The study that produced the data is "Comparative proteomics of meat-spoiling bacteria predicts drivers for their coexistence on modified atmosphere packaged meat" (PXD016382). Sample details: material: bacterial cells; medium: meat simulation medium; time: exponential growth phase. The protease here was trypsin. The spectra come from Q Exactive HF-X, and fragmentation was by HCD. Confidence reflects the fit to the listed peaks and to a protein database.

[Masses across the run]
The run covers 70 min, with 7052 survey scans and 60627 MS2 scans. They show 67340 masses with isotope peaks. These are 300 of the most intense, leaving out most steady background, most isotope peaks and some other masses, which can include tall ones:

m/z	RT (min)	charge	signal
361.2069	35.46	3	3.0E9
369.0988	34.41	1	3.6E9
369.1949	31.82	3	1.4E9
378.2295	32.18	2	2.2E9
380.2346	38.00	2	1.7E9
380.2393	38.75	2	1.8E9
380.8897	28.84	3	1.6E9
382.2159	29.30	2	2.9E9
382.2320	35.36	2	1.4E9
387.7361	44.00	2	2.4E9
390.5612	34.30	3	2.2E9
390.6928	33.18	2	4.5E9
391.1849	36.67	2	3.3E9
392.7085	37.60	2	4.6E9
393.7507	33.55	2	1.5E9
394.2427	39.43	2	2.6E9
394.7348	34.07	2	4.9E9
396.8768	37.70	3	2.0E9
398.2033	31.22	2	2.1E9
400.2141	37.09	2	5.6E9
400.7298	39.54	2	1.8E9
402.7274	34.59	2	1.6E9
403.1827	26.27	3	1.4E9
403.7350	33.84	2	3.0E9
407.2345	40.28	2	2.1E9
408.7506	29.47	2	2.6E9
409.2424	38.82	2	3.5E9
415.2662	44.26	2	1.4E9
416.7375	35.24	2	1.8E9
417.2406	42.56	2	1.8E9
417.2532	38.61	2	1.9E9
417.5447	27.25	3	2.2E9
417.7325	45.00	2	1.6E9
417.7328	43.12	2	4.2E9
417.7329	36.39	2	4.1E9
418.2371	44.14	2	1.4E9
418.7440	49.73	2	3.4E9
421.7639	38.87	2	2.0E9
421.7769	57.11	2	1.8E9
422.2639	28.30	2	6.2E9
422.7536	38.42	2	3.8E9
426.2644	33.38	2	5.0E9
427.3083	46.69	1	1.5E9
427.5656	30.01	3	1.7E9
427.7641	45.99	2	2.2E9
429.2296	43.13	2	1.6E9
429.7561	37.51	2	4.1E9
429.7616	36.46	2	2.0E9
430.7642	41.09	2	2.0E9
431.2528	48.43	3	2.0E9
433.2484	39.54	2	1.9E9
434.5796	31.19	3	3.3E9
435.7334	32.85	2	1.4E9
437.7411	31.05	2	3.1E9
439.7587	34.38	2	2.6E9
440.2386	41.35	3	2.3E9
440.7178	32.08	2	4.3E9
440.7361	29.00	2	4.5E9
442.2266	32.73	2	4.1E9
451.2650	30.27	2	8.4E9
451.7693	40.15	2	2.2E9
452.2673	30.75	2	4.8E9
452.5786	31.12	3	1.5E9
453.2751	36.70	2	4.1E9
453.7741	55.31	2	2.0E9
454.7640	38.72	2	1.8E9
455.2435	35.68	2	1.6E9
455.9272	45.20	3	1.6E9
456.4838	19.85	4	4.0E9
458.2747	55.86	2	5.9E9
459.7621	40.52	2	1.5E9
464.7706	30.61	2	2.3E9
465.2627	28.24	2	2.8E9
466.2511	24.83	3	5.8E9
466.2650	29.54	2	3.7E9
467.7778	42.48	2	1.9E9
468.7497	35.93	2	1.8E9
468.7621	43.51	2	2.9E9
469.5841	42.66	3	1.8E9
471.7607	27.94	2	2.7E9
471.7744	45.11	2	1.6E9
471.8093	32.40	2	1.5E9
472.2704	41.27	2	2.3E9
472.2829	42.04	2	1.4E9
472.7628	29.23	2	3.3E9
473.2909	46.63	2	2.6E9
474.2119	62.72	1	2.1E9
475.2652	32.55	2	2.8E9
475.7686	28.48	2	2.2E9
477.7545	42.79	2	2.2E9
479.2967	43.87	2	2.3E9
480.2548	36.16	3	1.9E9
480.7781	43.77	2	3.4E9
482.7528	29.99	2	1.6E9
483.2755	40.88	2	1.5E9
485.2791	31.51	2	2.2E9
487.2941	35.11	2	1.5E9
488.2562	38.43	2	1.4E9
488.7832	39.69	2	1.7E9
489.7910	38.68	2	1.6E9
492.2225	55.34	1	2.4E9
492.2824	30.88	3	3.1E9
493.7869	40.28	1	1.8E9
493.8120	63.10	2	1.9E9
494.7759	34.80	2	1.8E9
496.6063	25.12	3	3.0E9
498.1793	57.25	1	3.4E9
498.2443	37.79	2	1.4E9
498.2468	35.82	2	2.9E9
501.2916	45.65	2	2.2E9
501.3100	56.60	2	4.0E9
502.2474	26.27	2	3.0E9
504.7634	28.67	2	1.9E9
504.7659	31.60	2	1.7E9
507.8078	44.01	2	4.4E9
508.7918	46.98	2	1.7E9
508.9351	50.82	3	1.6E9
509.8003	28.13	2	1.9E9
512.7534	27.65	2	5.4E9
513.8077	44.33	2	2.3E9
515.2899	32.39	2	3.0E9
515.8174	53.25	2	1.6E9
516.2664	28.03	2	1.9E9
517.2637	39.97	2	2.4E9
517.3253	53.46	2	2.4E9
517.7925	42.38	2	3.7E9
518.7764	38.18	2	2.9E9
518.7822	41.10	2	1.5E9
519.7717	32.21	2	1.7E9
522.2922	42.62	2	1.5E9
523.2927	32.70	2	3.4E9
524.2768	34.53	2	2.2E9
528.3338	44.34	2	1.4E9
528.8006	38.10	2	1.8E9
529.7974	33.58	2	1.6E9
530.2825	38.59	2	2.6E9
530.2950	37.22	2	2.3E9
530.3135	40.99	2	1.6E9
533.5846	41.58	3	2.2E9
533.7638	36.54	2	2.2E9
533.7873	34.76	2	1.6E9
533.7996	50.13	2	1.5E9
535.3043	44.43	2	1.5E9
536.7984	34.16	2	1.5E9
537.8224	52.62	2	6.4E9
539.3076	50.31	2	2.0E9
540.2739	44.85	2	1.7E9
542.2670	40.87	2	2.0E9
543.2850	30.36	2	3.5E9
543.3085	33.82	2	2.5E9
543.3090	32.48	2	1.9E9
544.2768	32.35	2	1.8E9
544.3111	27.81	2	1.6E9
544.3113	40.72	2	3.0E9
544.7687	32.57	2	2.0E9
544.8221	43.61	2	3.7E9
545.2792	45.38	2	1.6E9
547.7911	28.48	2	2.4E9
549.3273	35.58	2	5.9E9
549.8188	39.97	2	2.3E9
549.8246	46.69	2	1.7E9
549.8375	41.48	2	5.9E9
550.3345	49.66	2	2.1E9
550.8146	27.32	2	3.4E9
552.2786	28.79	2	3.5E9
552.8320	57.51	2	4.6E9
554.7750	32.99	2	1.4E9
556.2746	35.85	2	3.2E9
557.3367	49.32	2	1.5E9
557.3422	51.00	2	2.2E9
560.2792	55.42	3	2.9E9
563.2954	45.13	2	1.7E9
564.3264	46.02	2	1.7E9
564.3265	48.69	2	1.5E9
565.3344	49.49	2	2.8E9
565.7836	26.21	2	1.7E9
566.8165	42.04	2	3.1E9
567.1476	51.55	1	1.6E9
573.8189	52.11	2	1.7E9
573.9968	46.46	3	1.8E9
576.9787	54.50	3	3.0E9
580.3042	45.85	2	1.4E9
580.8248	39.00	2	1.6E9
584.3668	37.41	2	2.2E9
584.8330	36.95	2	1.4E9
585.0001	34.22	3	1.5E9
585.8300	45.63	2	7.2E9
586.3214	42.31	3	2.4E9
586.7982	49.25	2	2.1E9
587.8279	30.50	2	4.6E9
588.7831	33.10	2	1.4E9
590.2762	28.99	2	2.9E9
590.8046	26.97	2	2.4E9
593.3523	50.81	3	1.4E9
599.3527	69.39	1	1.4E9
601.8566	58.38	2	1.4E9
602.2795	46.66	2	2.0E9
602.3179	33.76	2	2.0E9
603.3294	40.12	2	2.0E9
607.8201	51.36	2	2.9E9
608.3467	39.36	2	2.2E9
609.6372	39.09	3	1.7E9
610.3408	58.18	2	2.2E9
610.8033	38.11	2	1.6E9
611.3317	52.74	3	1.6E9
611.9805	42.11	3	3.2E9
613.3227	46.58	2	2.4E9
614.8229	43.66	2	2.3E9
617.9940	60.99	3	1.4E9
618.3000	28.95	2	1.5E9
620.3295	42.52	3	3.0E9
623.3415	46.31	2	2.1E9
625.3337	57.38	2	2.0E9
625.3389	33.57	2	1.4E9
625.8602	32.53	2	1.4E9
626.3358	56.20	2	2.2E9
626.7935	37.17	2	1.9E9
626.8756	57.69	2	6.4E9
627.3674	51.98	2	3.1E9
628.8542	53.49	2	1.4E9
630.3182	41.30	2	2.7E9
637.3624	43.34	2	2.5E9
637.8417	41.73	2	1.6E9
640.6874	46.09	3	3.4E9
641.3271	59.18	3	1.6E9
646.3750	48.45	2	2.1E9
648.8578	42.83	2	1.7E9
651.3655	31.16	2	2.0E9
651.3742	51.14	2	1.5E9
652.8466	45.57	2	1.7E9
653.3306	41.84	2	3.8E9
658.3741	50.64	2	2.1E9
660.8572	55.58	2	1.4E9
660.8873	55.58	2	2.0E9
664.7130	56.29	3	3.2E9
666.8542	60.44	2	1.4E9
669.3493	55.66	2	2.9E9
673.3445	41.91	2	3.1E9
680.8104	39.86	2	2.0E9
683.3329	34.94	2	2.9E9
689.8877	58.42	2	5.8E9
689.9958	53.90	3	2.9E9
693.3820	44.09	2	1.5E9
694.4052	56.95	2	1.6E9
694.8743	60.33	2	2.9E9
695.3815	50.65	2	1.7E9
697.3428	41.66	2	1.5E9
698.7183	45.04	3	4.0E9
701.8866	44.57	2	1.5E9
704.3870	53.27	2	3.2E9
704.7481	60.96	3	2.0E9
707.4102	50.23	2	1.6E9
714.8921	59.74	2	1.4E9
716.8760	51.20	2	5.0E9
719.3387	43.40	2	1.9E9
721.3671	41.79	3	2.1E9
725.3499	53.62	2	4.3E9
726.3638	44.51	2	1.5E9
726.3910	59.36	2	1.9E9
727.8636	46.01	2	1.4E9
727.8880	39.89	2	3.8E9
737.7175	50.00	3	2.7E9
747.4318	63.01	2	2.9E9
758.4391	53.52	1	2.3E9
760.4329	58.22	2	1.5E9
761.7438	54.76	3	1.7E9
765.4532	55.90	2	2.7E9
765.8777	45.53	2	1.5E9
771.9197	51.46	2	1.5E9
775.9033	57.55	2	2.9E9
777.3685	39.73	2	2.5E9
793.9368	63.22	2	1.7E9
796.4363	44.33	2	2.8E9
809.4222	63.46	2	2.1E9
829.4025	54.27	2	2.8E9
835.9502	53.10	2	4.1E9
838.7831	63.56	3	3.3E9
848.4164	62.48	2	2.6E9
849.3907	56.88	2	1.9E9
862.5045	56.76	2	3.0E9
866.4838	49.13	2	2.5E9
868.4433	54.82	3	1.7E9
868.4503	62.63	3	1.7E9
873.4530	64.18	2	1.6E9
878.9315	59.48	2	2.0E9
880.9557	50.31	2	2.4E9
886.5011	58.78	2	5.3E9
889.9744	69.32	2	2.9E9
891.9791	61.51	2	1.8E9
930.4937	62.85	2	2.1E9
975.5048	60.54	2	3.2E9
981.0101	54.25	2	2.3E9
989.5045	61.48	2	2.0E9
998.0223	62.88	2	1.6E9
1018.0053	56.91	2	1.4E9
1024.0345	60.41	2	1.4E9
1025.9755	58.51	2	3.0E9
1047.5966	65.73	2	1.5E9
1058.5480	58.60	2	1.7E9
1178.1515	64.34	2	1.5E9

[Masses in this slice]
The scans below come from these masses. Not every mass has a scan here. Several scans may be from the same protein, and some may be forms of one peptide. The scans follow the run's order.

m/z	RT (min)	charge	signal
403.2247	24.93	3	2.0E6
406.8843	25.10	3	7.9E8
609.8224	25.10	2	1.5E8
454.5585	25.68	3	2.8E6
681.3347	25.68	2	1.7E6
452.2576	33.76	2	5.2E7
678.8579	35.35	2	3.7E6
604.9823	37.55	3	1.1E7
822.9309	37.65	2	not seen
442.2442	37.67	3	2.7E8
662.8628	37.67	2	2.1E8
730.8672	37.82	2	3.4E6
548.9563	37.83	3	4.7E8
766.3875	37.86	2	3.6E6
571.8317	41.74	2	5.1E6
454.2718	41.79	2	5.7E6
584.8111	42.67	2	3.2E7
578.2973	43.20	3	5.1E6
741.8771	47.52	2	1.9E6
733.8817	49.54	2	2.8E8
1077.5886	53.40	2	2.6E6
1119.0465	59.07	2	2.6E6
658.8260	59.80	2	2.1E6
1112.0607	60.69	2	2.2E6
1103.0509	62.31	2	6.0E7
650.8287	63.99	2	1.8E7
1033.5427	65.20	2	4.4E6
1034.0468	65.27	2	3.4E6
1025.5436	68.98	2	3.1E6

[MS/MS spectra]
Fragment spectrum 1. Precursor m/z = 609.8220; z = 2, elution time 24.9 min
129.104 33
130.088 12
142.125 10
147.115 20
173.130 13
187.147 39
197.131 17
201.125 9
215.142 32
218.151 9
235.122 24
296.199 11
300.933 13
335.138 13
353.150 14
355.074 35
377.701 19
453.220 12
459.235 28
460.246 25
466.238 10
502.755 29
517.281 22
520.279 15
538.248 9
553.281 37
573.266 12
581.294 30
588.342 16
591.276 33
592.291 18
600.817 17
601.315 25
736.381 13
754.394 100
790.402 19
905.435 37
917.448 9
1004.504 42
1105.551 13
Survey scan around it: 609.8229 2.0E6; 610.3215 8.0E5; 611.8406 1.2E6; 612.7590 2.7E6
Fragment ions: y1 (147.115); y4 (460.246); y5 (588.342); y7 (790.402); y8 (905.435); y8^2 (453.220); y9 (1004.504); y9^2 (502.755); y10 (1105.551); y10^2 (553.281); b2 (215.142); y1-H2O (129.104); y1-NH3 (130.088); b2-H2O (197.131); b3-H2O (296.199); a2 (187.147); prec-H2O^2 (600.817); internal TV-CO (173.130); internal TV (201.125); prec-H2O^2 M+1 (601.315)
Potential peptides:
* ITVDSDKPSEK: 0.99
From: Preprotein translocase subunit YajC (yajC, A0AB35FX88)

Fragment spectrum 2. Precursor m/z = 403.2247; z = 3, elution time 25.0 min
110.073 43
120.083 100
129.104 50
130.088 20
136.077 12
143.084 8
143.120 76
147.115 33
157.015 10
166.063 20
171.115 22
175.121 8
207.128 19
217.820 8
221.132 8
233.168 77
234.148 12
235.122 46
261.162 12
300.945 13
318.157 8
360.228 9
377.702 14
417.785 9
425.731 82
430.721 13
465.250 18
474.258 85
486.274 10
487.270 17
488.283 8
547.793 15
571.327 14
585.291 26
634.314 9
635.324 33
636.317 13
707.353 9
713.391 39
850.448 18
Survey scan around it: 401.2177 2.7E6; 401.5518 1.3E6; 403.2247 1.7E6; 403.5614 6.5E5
Fragment ions: y1 (147.115); y2 (234.148); y5 (585.291); y6 (713.391); y7 (850.448); y7^2 (425.731); y8^2 (474.258); y9^2 (547.793); b2 (261.162); y1-H2O (129.104); y1-NH3 (130.088); y8-H2O^2 (465.250); a2 (233.168); internal PH-CO (207.128); internal PH (235.122); immonium H (110.073); immonium F (120.083); immonium Y (136.077)
Potential peptides:
* IFPHKSYTSK: 0.99
From: Large ribosomal subunit protein uL16 (rplP, A0AB35G080)

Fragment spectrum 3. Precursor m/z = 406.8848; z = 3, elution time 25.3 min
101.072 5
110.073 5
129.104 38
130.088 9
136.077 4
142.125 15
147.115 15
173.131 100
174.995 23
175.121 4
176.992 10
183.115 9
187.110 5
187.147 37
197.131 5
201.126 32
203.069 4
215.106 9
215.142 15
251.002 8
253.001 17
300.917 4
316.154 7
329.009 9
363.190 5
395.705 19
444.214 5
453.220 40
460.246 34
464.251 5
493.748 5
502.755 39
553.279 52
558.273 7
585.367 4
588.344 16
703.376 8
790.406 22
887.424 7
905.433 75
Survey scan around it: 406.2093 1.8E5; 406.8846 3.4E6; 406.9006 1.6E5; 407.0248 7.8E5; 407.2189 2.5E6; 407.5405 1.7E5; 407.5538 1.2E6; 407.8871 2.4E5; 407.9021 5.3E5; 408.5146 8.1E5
The same neutral mass as scan 1, at another charge and at about the same time. Shared peaks include scan 1's y1, y4, y5, y7, y8, y8^2, y9^2 and y10^2.
Fragment ions: y1 (147.115); y3 (363.190); y4 (460.246); y5 (588.344); y6 (703.376); y7 (790.406); y7^2 (395.705); y8 (905.433); y8^2 (453.220); y9^2 (502.755); y10^2 (553.279); b2 (215.142); y1-H2O (129.104); y1-NH3 (130.088); y8-H2O (887.424); y8-H2O^2 (444.214); y9-H2O^2 (493.748); b2-H2O (197.131); a2 (187.147); internal TV-CO (173.131); internal TV-H2O (183.115); internal VD-CO (187.110); internal TV (201.126); internal DS (203.069); internal VD (215.106); internal TVD (316.154)
Potential peptides:
* ITVDSDKPSEK: 0.99
From: Preprotein translocase subunit YajC (yajC, A0AB35FX88)

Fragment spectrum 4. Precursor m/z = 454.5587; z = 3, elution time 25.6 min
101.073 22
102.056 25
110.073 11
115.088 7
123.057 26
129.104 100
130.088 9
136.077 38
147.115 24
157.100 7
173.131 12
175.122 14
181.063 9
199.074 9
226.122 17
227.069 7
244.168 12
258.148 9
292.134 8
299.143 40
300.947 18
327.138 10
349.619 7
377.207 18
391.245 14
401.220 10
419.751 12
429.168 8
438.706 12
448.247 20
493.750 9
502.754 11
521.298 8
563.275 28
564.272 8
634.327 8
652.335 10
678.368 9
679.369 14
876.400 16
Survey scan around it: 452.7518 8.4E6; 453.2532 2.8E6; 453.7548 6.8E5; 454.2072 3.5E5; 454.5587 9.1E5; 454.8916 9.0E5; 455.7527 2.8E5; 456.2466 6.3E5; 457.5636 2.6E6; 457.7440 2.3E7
Fragment ions: y1 (147.115); y3 (377.207); y4 (448.247); y5 (563.275); y8 (876.400); y8^2 (438.706); y9^2 (502.754); y1-H2O (129.104); y1-NH3 (130.088); y2-H2O (258.148); y9-H2O^2 (493.750); b2-H2O (227.069); b6-H2O (652.335); a1 (102.056); internal PSED (429.168)
Potential peptides:
* EDLKPSEDATEK: 0.99
From: Preprotein translocase subunit YajC (yajC, A0AB35FX88)

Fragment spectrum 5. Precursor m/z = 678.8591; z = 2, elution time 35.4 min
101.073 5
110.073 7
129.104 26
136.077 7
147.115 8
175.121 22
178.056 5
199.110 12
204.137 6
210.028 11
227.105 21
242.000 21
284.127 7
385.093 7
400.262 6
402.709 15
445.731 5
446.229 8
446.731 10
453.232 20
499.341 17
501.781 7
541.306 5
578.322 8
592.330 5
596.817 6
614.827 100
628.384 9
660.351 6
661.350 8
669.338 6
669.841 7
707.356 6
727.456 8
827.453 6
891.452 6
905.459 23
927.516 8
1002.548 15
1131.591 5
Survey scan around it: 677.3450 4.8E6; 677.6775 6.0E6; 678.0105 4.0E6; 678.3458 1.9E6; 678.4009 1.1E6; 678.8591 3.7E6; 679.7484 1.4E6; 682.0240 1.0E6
Fragment ions: y1 (175.121); y4 (499.341); y5 (628.384); y6 (727.456); y8 (1002.548); y8^2 (501.781); y9 (1131.591); y10^2 (614.827); y7-H2O (927.516); a2 (101.073); internal PE-CO (199.110); internal PE (227.105); internal PEG (284.127)
Potential peptides:
* GAPEGW[Dioxidation]VEPVKR: 0.90
From: Large ribosomal subunit protein uL16 (rplP, A0AB35G080)

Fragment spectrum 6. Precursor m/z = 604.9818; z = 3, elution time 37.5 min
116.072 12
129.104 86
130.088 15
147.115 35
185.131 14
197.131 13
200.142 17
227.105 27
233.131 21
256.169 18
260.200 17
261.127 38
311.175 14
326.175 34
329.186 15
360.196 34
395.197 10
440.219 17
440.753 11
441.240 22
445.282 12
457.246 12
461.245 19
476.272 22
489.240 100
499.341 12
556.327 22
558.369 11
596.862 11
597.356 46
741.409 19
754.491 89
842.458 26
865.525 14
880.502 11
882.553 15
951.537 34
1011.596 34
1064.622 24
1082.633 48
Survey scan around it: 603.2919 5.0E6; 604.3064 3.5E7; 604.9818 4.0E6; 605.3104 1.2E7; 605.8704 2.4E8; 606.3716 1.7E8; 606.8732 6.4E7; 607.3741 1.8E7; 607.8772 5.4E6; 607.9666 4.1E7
Fragment ions: y4 (499.341)
Potential peptides:
* MGN[Deamidated]GKGAPEGWVEPVKR: 0.35
* something unlisted: 0.65
From: Large ribosomal subunit protein uL16 (rplP, A0AB35G080), if the peptide is right

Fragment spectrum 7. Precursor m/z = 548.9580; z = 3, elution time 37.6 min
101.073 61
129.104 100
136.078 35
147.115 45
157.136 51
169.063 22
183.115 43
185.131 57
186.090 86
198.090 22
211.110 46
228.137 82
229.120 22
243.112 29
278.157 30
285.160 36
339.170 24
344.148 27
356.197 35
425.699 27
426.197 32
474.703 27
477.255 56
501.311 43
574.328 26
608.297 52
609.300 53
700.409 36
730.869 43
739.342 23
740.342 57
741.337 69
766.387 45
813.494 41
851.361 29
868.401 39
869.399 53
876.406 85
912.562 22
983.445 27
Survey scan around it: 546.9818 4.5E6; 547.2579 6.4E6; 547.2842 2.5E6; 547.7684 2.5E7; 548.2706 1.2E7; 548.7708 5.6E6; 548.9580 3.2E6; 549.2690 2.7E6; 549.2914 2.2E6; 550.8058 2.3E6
Fragment ions: y1 (147.115); y8 (876.406); y13^2 (730.869); y14^2 (766.387); b2 (185.131); y1-H2O (129.104); y11-NH3^2 (608.297); a2 (157.136); internal VED (344.148)
Potential peptides:
* IAVEDLKPSEDATEK: 0.90
From: Preprotein translocase subunit YajC (yajC, A0AB35FX88)

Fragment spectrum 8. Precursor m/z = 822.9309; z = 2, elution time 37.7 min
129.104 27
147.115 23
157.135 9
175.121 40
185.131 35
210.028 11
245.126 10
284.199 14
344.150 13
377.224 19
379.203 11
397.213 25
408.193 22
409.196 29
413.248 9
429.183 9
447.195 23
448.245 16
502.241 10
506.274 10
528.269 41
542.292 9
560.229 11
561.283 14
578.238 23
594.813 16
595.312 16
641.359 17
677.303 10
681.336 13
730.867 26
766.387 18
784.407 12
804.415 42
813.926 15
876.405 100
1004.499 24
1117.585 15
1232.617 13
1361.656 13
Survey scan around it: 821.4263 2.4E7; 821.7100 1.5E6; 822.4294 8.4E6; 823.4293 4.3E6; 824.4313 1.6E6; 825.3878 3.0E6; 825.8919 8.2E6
The same neutral mass as scan 7, at another charge and at about the same time. The peaks in common include scan 7's b2, y1, y8, y13^2 and y14^2.
Fragment ions: y1 (147.115); y4 (448.245); y8 (876.405); y9 (1004.499); y10 (1117.585); y11 (1232.617); y12 (1361.656); y12^2 (681.336); y13^2 (730.867); y14^2 (766.387); b2 (185.131); b3 (284.199); b4 (413.248); b5 (528.269); b6 (641.359); y1-H2O (129.104); a2 (157.135); prec-H2O^2 (813.926); internal VED (344.150)
Potential peptides:
* IAVEDLKPSEDATEK: 0.99
From: Preprotein translocase subunit YajC (yajC, A0AB35FX88)

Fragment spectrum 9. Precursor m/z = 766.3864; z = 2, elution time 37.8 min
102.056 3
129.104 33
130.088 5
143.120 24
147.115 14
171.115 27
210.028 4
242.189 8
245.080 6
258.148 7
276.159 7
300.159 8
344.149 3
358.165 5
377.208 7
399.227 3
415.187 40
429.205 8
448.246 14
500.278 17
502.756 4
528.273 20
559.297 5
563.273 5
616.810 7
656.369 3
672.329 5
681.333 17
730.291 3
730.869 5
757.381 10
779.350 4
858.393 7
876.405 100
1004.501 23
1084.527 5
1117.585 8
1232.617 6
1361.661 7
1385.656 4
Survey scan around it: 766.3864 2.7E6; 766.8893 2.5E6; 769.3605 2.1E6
Compared with scan 8, this peptide measures about 113.09 Da lighter. Recurring here: scan 8's y4, y8, y9, y10, y11, y12, y12^2 and y13^2. Moved by the same mass: that scan's b3 to 171.115 (b2 here), b4 to 300.159 (b3 here), b5 to 415.187 (b4 here), b6 to 528.273 (b5 here).
Fragment ions: y1 (147.115); y2 (276.159); y3 (377.208); y4 (448.246); y5 (563.273); y7 (779.350); y8 (876.405); y9 (1004.501); y9^2 (502.756); y10 (1117.585); y10^2 (559.297); y11 (1232.617); y11^2 (616.810); y12 (1361.661); y12^2 (681.333); y13^2 (730.869); b2 (171.115); b3 (300.159); b4 (415.187); b5 (528.273); b6 (656.369); b10 (1084.527); b13 (1385.656); y1-H2O (129.104); y1-NH3 (130.088); y2-H2O (258.148); y8-H2O (858.393); y12-H2O^2 (672.329); a2 (143.120); a5 (500.278); prec-H2O^2 (757.381); internal LK (242.189); internal ED (245.080); internal VED (344.149); internal EDL (358.165); immonium E (102.056)
Potential peptides:
* AVEDLKPSEDATEK: 0.99
From: Preprotein translocase subunit YajC (yajC, A0AB35FX88)

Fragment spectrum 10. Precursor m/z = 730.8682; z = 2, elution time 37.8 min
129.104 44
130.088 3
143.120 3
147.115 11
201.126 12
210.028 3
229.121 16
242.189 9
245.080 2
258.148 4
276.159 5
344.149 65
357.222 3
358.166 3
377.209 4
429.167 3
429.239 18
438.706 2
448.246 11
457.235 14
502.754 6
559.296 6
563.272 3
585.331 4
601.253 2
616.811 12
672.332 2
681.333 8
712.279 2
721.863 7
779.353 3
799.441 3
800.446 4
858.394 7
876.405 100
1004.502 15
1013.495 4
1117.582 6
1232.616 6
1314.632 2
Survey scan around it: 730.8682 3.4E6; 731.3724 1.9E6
Compared with scan 9, the neutral mass is about 71.04 Da lighter. Shared peaks include scan 9's y8, y9, y9^2, y10, y10^2, y11, y11^2 and y12^2. Moved by the same mass: that scan's b3 to 229.121 (b2 here), b4 to 344.149 (b3 here), b5 to 457.235 (b4 here), b6 to 585.331 (b5 here), b10 to 1013.495 (b9 here).
Fragment ions: y1 (147.115); y2 (276.159); y3 (377.209); y4 (448.246); y5 (563.272); y7 (779.353); y8 (876.405); y8^2 (438.706); y9 (1004.502); y9^2 (502.754); y10 (1117.582); y10^2 (559.296); y11 (1232.616); y11^2 (616.811); y12^2 (681.333); b2 (229.121); b3 (344.149); b4 (457.235); b5 (585.331); b9 (1013.495); b12 (1314.632); y1-H2O (129.104); y1-NH3 (130.088); y2-H2O (258.148); y8-H2O (858.394); y12-H2O^2 (672.332); a2 (201.126); a4 (429.239); prec-H2O^2 (721.863); internal LK (242.189); internal ED (245.080); internal EDL (358.166); internal PSED (429.167); internal PSEDAT (601.253)
Potential peptides:
* VEDLKPSEDATEK: 0.99
From: Preprotein translocase subunit YajC (yajC, A0AB35FX88)

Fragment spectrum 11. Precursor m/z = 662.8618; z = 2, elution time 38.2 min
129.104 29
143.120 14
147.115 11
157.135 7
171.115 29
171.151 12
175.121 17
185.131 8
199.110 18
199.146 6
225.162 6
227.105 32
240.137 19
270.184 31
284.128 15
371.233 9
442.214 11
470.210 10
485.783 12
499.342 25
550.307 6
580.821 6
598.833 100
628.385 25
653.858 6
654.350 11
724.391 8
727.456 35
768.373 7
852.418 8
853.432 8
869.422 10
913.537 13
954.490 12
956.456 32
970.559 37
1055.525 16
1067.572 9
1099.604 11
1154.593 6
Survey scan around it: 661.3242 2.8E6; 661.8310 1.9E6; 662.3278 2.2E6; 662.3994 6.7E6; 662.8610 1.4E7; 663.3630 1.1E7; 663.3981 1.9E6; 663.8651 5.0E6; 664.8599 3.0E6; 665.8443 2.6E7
Compared with scan 5, this peptide measures about 31.99 Da lighter. The peaks in common include scan 5's y1, y4, y5 and y6. Shifted by that mass, divided by the ion's charge: scan 5's y8 to 970.559, y8^2 to 485.783, y9 to 1099.604, y10^2 to 598.833.
Fragment ions: y1 (175.121); y4 (499.342); y5 (628.385); y6 (727.456); y7 (913.537); y8 (970.559); y8^2 (485.783); y9 (1099.604); y9^2 (550.307); y10^2 (598.833); prec-H2O^2 (653.858); prec-NH3^2 (654.350); internal PE-CO (199.110); internal PE (227.105); internal PEG (284.128); internal PEGW (470.210)
Potential peptides:
* GAPEGWVEPVKR: 0.99
From: Large ribosomal subunit protein uL16 (rplP, A0AB35G080)
Likely also present: AVVVSTNSGYTAR, 2+, precursor 662.85. Ions: b2 (171.115); b3 (270.184); y7 (768.373); y8 (869.422); y9 (956.456); y10 (1055.525); y11 (1154.593)

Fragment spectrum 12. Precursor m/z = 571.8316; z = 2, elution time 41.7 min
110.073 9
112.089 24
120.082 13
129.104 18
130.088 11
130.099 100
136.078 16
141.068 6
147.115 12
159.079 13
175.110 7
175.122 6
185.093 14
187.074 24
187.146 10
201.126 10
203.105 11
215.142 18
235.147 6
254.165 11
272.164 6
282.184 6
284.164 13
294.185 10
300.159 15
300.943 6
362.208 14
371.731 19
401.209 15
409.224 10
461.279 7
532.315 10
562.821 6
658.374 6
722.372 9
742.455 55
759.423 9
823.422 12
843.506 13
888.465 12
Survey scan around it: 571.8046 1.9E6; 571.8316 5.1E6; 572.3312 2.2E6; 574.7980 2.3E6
Fragment ions: y1 (147.115); y3 (362.208); y4 (461.279); y5 (532.315); y7 (742.455); y7^2 (371.731); y8 (843.506); b2 (187.074); b3 (300.159); b4 (401.209); y1-H2O (129.104); y1-NH3 (130.088); a2 (159.079); a3 (272.164); prec-H2O^2 (562.821); internal PLA (282.184)
Potential peptides:
* GELTPLAVSQK: 0.99
From: Bacteriocin immunity protein (KII88_04230, A0AB35FYU9)

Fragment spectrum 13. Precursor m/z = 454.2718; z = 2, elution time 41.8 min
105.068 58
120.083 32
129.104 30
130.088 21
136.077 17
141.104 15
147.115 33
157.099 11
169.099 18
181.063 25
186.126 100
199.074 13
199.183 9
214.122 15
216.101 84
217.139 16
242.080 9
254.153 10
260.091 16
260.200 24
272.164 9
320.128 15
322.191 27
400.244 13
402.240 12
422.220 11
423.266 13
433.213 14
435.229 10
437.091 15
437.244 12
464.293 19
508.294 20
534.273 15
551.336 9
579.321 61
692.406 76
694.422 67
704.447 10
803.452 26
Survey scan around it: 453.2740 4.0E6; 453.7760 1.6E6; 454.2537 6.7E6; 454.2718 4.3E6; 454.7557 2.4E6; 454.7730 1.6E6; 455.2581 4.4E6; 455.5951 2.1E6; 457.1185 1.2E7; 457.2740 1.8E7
Fragment ions: y1 (147.115); y2 (260.200); y3 (423.266); y6 (694.422); b2 (214.122); y1-H2O (129.104); y1-NH3 (130.088); a2 (186.126); internal GTL-H2O (254.153); internal GTL (272.164); internal GTLY (435.229); immonium Y (136.077)
Potential peptides:
* NVGTLYLK: 0.99
From: Bacteriocin immunity protein (KII88_04230, A0AB35FYU9)

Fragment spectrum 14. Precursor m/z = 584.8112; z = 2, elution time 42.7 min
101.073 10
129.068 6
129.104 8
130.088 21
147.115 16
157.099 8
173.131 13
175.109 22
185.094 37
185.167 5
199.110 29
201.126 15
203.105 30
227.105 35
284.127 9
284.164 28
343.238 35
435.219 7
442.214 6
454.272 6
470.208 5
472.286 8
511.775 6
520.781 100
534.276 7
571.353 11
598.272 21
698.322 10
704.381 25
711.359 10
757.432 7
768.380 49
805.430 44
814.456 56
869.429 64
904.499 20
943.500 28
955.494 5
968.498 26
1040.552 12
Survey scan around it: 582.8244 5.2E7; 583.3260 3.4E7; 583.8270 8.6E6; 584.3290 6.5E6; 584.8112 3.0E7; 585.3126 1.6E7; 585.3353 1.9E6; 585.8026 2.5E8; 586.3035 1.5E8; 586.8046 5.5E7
Compared with scan 11, the neutral mass is about 156.10 Da lighter. Moved by the same mass: scan 11's y4 to 343.238 (y3 here), y5 to 472.286 (y4 here), y6 to 571.353 (y5 here), y7 to 757.432 (y6 here), y8 to 814.456 (y7 here).
Fragment ions: y1 (147.115); y3 (343.238); y4 (472.286); y5 (571.353); y6 (757.432); y7 (814.456); y8 (943.500); y9 (1040.552); y9^2 (520.781); b2 (129.068); b6 (598.272); y1-H2O (129.104); y1-NH3 (130.088); y4-H2O (454.272); y9-H2O^2 (511.775); a2 (101.073); internal PEG (284.127); internal PEGW (470.208); internal PEGWVE (698.322)
Potential peptides:
* GAPEGWVEPVK: 0.99
From: Large ribosomal subunit protein uL16 (rplP, A0AB35G080)

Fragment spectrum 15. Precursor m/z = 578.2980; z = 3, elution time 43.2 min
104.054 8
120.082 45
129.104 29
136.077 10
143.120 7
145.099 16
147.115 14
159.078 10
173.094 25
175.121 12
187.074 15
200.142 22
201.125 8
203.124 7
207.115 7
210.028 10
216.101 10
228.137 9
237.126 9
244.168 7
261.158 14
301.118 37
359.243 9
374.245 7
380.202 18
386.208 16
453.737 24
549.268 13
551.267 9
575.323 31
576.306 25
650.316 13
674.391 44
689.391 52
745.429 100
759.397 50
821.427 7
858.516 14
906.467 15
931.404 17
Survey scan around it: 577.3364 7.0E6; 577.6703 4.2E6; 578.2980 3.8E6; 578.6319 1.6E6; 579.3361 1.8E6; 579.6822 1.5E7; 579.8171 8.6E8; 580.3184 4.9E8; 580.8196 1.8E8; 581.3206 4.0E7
Fragment ions: y1 (147.115); y2 (261.158); y3 (374.245); y5 (576.306); y6 (689.391); b8 (931.404); y1-H2O (129.104); immonium M (104.054)
Potential peptides:
* MKENAENNILSDINK: 0.90
From: a variant or close relative of Bacteriocin immunity protein (KII88_04230, A0AB35FYU9)

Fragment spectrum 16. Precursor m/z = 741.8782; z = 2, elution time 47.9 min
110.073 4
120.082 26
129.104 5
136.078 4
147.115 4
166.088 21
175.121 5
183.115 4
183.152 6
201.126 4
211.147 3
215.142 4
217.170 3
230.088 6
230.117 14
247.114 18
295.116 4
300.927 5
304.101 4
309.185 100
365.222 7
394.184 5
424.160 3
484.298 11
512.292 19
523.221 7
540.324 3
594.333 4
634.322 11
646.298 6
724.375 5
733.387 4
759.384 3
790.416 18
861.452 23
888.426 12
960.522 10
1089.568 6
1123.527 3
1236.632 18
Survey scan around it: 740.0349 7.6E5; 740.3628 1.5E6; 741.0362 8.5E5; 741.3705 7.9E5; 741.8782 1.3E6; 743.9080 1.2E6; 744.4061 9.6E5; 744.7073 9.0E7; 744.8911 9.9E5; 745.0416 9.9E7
Fragment ions: y1 (175.121); y6 (634.322); y7 (733.387); y8 (790.416); y9 (861.452); y10 (960.522); y11 (1089.568); y12 (1236.632); b2 (247.114); b3 (394.184); b2-CH4SO (183.115); internal M[Oxidation]FE (424.160); immonium F (120.082)
Potential peptides:
* VM[Oxidation]FEVAGVSEATAR: 0.99
From: Large ribosomal subunit protein uL16 (rplP, A0AB35G080)

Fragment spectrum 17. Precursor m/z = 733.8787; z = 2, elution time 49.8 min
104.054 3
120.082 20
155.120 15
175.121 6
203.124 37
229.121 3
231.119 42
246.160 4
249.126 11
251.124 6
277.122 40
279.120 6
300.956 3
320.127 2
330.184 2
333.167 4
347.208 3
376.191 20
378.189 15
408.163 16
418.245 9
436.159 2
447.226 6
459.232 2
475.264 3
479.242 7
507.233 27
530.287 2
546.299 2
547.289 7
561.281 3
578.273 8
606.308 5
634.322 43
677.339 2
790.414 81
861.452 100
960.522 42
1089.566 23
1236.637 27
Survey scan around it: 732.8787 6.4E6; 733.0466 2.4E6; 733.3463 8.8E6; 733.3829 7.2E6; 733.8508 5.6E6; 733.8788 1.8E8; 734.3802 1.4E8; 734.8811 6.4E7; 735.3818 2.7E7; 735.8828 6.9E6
Against scan 16, this peptide measures about 16.00 Da lighter. Shared peaks include that scan's y1, y6, y8, y9, y10, y11 and y12. Moved by the same mass: scan 16's b2 to 231.119, b3 to 378.189.
Fragment ions: y1 (175.121); y2 (246.160); y3 (347.208); y4 (418.245); y5 (547.289); y6 (634.322); y8 (790.414); y9 (861.452); y10 (960.522); y11 (1089.566); y12 (1236.637); b2 (231.119); b3 (378.189); b4 (507.233); b5 (606.308); b6 (677.339); y3-NH3 (330.184); a2 (203.124); internal EV (229.121); internal FE-CO (249.126); internal MF-CO (251.124); internal FE (277.122); internal MF (279.120); internal FEV (376.191); internal MFE (408.163); internal FEVA (447.226); immonium M (104.054); immonium F (120.082)
Potential peptides:
* VMFEVAGVSEATAR: 0.99
From: Large ribosomal subunit protein uL16 (rplP, A0AB35G080)

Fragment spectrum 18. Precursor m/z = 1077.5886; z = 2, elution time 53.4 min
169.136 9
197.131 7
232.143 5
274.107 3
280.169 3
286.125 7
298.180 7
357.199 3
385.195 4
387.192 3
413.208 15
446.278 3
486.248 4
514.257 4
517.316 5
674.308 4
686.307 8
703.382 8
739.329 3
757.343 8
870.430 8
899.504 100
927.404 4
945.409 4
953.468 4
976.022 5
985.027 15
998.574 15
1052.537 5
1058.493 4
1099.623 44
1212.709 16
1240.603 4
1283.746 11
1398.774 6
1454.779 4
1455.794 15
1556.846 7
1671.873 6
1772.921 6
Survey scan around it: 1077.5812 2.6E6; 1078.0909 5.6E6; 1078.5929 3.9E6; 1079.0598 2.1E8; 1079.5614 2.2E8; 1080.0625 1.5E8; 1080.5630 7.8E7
Fragment ions: y15 (1454.779); b3 (274.107); b4 (387.192); b5 (486.248)
Potential peptides:
* GSEIVTIGGLHAVVSSVDTANK: 0.60
* something unlisted: 0.40
From: Preprotein translocase subunit YajC (yajC, A0AB35FX88), if the peptide is right

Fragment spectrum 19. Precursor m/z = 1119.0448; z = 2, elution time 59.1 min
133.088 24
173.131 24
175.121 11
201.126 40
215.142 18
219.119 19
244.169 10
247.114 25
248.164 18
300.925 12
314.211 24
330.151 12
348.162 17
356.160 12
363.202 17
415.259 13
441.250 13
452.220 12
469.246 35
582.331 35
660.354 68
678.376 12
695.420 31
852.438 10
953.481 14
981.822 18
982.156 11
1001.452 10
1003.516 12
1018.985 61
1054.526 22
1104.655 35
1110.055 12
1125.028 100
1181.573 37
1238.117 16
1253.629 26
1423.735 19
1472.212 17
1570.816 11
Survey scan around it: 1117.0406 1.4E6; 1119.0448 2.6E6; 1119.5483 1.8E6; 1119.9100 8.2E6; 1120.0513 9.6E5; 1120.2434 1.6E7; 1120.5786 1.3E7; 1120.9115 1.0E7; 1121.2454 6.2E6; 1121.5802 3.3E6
Fragment ions: y1 (175.121); y3 (363.202); y7 (852.438); y8 (953.481); y9 (1054.526); y11 (1253.629); y13 (1423.735); y14 (1570.816); b2 (247.114); b3 (348.162); y5-H2O (660.354); b3-H2O (330.151); a2 (219.119)
Potential peptides:
* M[Oxidation]VTFGDFGLQATTSSW[Oxidation]ITSR: 0.40
* something unlisted: 0.60
From: Large ribosomal subunit protein uL16 (rplP, A0AB35G080), if the peptide is right

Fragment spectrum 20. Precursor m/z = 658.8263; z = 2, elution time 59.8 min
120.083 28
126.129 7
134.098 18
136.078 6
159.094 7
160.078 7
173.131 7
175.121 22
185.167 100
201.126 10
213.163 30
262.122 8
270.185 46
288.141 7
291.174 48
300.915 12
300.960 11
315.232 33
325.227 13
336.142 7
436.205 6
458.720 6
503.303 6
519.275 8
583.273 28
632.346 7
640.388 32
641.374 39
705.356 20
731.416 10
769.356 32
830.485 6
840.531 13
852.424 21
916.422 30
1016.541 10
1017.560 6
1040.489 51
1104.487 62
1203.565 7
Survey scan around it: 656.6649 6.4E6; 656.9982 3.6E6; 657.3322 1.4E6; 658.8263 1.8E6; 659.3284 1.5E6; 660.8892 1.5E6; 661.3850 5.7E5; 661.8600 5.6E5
Fragment ions: y1 (175.121); y3 (436.205); y4 (583.273); y5 (769.356); y6 (916.422); y6^2 (458.720); y8 (1104.487); y9 (1203.565); b2 (213.163); b3 (270.185); y4-CH4SO (519.275); y5-CH4SO (705.356); y6-CH4SO (852.424); y8-CH4SO (1040.489); a2 (185.167); internal VGM (288.141); internal GMF (336.142); immonium F (120.083); immonium W (159.094)
Potential peptides:
* IVGMFWFM[Oxidation]NR: 0.99
From: Preprotein translocase subunit YajC (yajC, A0AB35FX88)

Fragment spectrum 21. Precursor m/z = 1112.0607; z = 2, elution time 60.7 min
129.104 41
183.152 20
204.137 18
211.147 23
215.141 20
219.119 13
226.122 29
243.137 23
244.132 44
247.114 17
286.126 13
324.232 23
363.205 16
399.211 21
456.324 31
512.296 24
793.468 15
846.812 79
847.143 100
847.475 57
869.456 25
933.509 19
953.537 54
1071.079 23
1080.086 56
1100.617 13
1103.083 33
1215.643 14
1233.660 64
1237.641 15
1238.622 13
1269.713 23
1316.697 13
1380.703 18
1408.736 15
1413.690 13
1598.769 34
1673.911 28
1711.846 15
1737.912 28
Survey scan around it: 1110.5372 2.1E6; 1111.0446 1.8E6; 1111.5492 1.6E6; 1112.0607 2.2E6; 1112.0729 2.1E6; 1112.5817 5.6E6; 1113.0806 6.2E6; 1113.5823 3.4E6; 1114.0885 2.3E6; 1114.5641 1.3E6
Fragment ions: -
Potential peptides: none found

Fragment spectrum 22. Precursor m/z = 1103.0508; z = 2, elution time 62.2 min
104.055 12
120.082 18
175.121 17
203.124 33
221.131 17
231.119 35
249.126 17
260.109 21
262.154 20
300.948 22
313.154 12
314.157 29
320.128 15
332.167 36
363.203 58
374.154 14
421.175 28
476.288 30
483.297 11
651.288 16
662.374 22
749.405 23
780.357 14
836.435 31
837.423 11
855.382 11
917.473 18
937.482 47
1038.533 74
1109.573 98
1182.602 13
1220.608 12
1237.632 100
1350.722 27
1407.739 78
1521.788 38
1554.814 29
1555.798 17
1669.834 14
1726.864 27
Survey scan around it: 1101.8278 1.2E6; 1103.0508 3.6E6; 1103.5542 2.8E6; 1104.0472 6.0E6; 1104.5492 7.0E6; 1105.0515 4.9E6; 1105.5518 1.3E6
Fragment ions: y1 (175.121); y2 (262.154); y3 (363.203); y4 (476.288); y5 (662.374); y6 (749.405); y7 (836.435); y8 (937.482); y9 (1038.533); y10 (1109.573); y11 (1237.632); y12 (1350.722); y13 (1407.739); y14 (1554.814); y15 (1669.834); y16 (1726.864); b2 (231.119); b3 (332.167); b6 (651.288); b8 (855.382); y11-NH3 (1220.608); b3-H2O (314.157); a2 (203.124); internal TF-CO (221.131); internal TF (249.126); internal FGD (320.128); internal TFGD (421.175); immonium M (104.055); immonium F (120.082)
Potential peptides:
* MVTFGDFGLQATTSSWITSR: 0.99
From: Large ribosomal subunit protein uL16 (rplP, A0AB35G080)

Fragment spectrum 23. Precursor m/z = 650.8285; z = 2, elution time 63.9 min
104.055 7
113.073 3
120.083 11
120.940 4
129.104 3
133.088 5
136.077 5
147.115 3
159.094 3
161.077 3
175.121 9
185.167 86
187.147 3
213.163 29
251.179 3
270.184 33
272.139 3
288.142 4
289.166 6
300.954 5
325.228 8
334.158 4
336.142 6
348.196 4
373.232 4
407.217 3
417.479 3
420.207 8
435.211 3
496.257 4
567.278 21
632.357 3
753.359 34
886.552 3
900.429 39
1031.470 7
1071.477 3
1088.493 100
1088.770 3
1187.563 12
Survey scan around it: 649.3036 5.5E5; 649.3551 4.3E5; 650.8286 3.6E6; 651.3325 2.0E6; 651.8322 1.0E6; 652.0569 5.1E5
Relative to scan 20, this peptide measures about 16.00 Da lighter. The peaks in common include that scan's b2, b3 and y1. Shifted by that mass: scan 20's y3 to 420.207, y4 to 567.278, y5 to 753.359, y6 to 900.429, y8 to 1088.493.
Fragment ions: y1 (175.121); y2 (289.166); y3 (420.207); y4 (567.278); y5 (753.359); y6 (900.429); y7 (1031.470); y8 (1088.493); y9 (1187.563); b2 (213.163); b3 (270.184); y2-NH3 (272.139); a2 (185.167); internal VGM (288.142); internal FW (334.158); internal GMF (336.142); internal VGMF (435.211); immonium M (104.055); immonium F (120.083); immonium W (159.094)
Potential peptides:
* IVGMFWFMNR: 0.99
From: Preprotein translocase subunit YajC (yajC, A0AB35FX88)

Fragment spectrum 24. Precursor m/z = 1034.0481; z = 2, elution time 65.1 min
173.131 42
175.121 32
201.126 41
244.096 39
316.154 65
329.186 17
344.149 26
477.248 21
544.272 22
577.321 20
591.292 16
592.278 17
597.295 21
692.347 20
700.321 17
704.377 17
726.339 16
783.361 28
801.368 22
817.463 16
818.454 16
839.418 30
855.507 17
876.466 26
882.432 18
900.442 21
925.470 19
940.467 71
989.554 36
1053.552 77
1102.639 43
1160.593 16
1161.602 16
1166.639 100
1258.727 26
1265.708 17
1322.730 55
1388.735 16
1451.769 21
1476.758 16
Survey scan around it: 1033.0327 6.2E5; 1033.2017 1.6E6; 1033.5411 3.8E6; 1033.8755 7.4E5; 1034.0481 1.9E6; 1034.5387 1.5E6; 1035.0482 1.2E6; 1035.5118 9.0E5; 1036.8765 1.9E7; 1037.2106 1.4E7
Fragment ions: y1 (175.121); y5 (577.321); y6 (692.347); y7 (839.418); y8 (940.467); y9 (1053.552); y10 (1166.639); y11 (1265.708); y12 (1322.730); y13 (1451.769); b2 (201.126); b3 (316.154); b5 (544.272); b8 (801.368); b9 (900.442); y8-CH4SO (876.466); y9-CH4SO (989.554); y10-CH4SO (1102.639); y12-CH4SO (1258.727); b6-H2O (597.295); b7-H2O (726.339); b8-H2O (783.361); b9-H2O (882.432); a2 (173.131); internal DLD (344.149)
Potential peptides:
* TVDLDAEGVILTFDM[Oxidation]AAIR at M+1: 0.99
From: Preprotein translocase subunit YajC (yajC, A0AB35FX88)

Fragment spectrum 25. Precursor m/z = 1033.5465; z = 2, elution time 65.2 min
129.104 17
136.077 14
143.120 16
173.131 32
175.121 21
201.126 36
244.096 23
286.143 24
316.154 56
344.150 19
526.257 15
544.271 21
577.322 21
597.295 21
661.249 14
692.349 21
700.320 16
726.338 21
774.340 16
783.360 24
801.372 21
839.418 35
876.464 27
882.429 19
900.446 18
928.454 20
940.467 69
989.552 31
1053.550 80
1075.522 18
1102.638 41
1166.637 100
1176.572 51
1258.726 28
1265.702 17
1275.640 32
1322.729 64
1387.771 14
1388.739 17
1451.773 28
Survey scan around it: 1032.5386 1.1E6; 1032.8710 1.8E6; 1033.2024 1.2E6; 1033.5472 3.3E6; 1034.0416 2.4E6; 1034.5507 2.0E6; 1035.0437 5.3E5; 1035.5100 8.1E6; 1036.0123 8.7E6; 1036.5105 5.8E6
Fragment ions: y1 (175.121); y5 (577.322); y6 (692.349); y7 (839.418); y8 (940.467); y9 (1053.550); y10 (1166.637); y11 (1265.702); y12 (1322.729); y13 (1451.773); b2 (201.126); b3 (316.154); b5 (544.271); b8 (801.372); b9 (900.446); y8-CH4SO (876.464); y9-CH4SO (989.552); y10-CH4SO (1102.638); y12-CH4SO (1258.726); y13-CH4SO (1387.771); b5-H2O (526.257); b6-H2O (597.295); b7-H2O (726.338); b8-H2O (783.360); b9-H2O (882.429); a2 (173.131); internal EGV (286.143); internal DLD (344.150)
Potential peptides:
* TVDLDAEGVILTFDM[Oxidation]AAIR: 0.90
From: Preprotein translocase subunit YajC (yajC, A0AB35FX88)

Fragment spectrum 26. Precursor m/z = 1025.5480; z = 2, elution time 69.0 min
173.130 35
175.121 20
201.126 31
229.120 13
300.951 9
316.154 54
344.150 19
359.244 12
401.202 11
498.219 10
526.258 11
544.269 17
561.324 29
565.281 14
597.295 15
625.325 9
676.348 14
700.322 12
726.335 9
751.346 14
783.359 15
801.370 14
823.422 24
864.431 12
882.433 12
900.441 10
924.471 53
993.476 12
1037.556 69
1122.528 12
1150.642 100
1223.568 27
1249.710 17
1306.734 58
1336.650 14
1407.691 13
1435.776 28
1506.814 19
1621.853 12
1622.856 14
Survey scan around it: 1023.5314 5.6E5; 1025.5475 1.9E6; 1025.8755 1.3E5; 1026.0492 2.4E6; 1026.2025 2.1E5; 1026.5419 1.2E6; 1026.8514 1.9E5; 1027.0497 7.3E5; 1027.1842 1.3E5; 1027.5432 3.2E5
Against scan 25, the neutral mass is about 16.00 Da lighter. Shared peaks include that scan's b2, b3, b5, b8, b9 and y1. Moved by the same mass: scan 25's y5 to 561.324, y6 to 676.348, y7 to 823.422, y8 to 924.471, y9 to 1037.556.
Fragment ions: y1 (175.121); y3 (359.244); y5 (561.324); y6 (676.348); y7 (823.422); y8 (924.471); y9 (1037.556); y10 (1150.642); y11 (1249.710); y12 (1306.734); y13 (1435.776); y14 (1506.814); y15 (1621.853); b2 (201.126); b3 (316.154); b5 (544.269); b8 (801.370); b9 (900.441); b5-H2O (526.258); b6-H2O (597.295); b7-H2O (726.335); b8-H2O (783.359); b9-H2O (882.433); a2 (173.130); internal DL (229.120); internal DLD (344.150); y15 M+1 (1622.856)
Potential peptides:
* TVDLDAEGVILTFDMAAIR: 0.99
From: Preprotein translocase subunit YajC (yajC, A0AB35FX88)
Likely also present: ATLDLEALTEEIADFENR, 2+, precursor 1025.51. Ions: y4 (565.281); y6 (751.346); y7 (864.431); y8 (993.476); y10 (1223.568); y11 (1336.650); y12 (1407.691)

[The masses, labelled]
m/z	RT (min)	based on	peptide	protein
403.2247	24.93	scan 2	IFPHKSYTSK	rplP
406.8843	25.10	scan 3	ITVDSDKPSEK	yajC
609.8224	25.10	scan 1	ITVDSDKPSEK	yajC
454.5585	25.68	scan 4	EDLKPSEDATEK	yajC
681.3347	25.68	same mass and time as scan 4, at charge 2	EDLKPSEDATEK	yajC
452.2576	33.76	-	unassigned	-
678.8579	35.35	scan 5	GAPEGW[Dioxidation]VEPVKR	rplP
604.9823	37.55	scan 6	MGN[Deamidated]GKGAPEGWVEPVKR (only a guess)	rplP, if the peptide is right
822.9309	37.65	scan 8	IAVEDLKPSEDATEK	yajC
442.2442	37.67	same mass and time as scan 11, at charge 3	GAPEGWVEPVKR	rplP
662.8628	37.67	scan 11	GAPEGWVEPVKR	rplP
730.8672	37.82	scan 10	VEDLKPSEDATEK	yajC
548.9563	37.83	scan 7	IAVEDLKPSEDATEK	yajC
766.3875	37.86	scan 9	AVEDLKPSEDATEK	yajC
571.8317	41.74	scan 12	GELTPLAVSQK	Bacteriocin immunity protein (A0AB35FYU9)
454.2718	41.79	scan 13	NVGTLYLK	Bacteriocin immunity protein (A0AB35FYU9)
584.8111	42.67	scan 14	GAPEGWVEPVK	rplP
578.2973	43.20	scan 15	MKENAENNILSDINK	a variant or close relative of Bacteriocin immunity protein (A0AB35FYU9)
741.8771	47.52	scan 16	VM[Oxidation]FEVAGVSEATAR	rplP
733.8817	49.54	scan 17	VMFEVAGVSEATAR	rplP
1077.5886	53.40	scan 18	GSEIVTIGGLHAVVSSVDTANK (uncertain)	yajC, if the peptide is right
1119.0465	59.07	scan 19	M[Oxidation]VTFGDFGLQATTSSW[Oxidation]ITSR (only a guess)	rplP, if the peptide is right
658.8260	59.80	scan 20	IVGMFWFM[Oxidation]NR	yajC
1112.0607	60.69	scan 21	unassigned	-
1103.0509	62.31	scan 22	MVTFGDFGLQATTSSWITSR	rplP
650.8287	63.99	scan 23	IVGMFWFMNR	yajC
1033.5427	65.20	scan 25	TVDLDAEGVILTFDM[Oxidation]AAIR	yajC
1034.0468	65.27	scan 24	TVDLDAEGVILTFDM[Oxidation]AAIR at M+1	yajC
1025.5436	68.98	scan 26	TVDLDAEGVILTFDMAAIR	yajC

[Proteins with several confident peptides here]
- Scans 1, 3, 4, 7, 8, 9, 10, 20, 23, 24, 25 and 26: 7 peptides of Preprotein translocase subunit YajC (yajC, A0AB35FX88). These scans cover residues 12-21, 62-80 and 93-118 of its 118 residues. Scan 18 may belong here too.
- Scans 2, 5, 11, 14, 16, 17 and 22: 5 peptides of Large ribosomal subunit protein uL16 (rplP, A0AB35G080). These scans cover residues 26-45, 68-77, 88-99 and 102-115 of its 137 residues. Scans 6 and 19 may belong here too.
- Scans 12, 13 and 15: 3 peptides of Bacteriocin immunity protein (KII88_04230, A0AB35FYU9) or of its close relatives.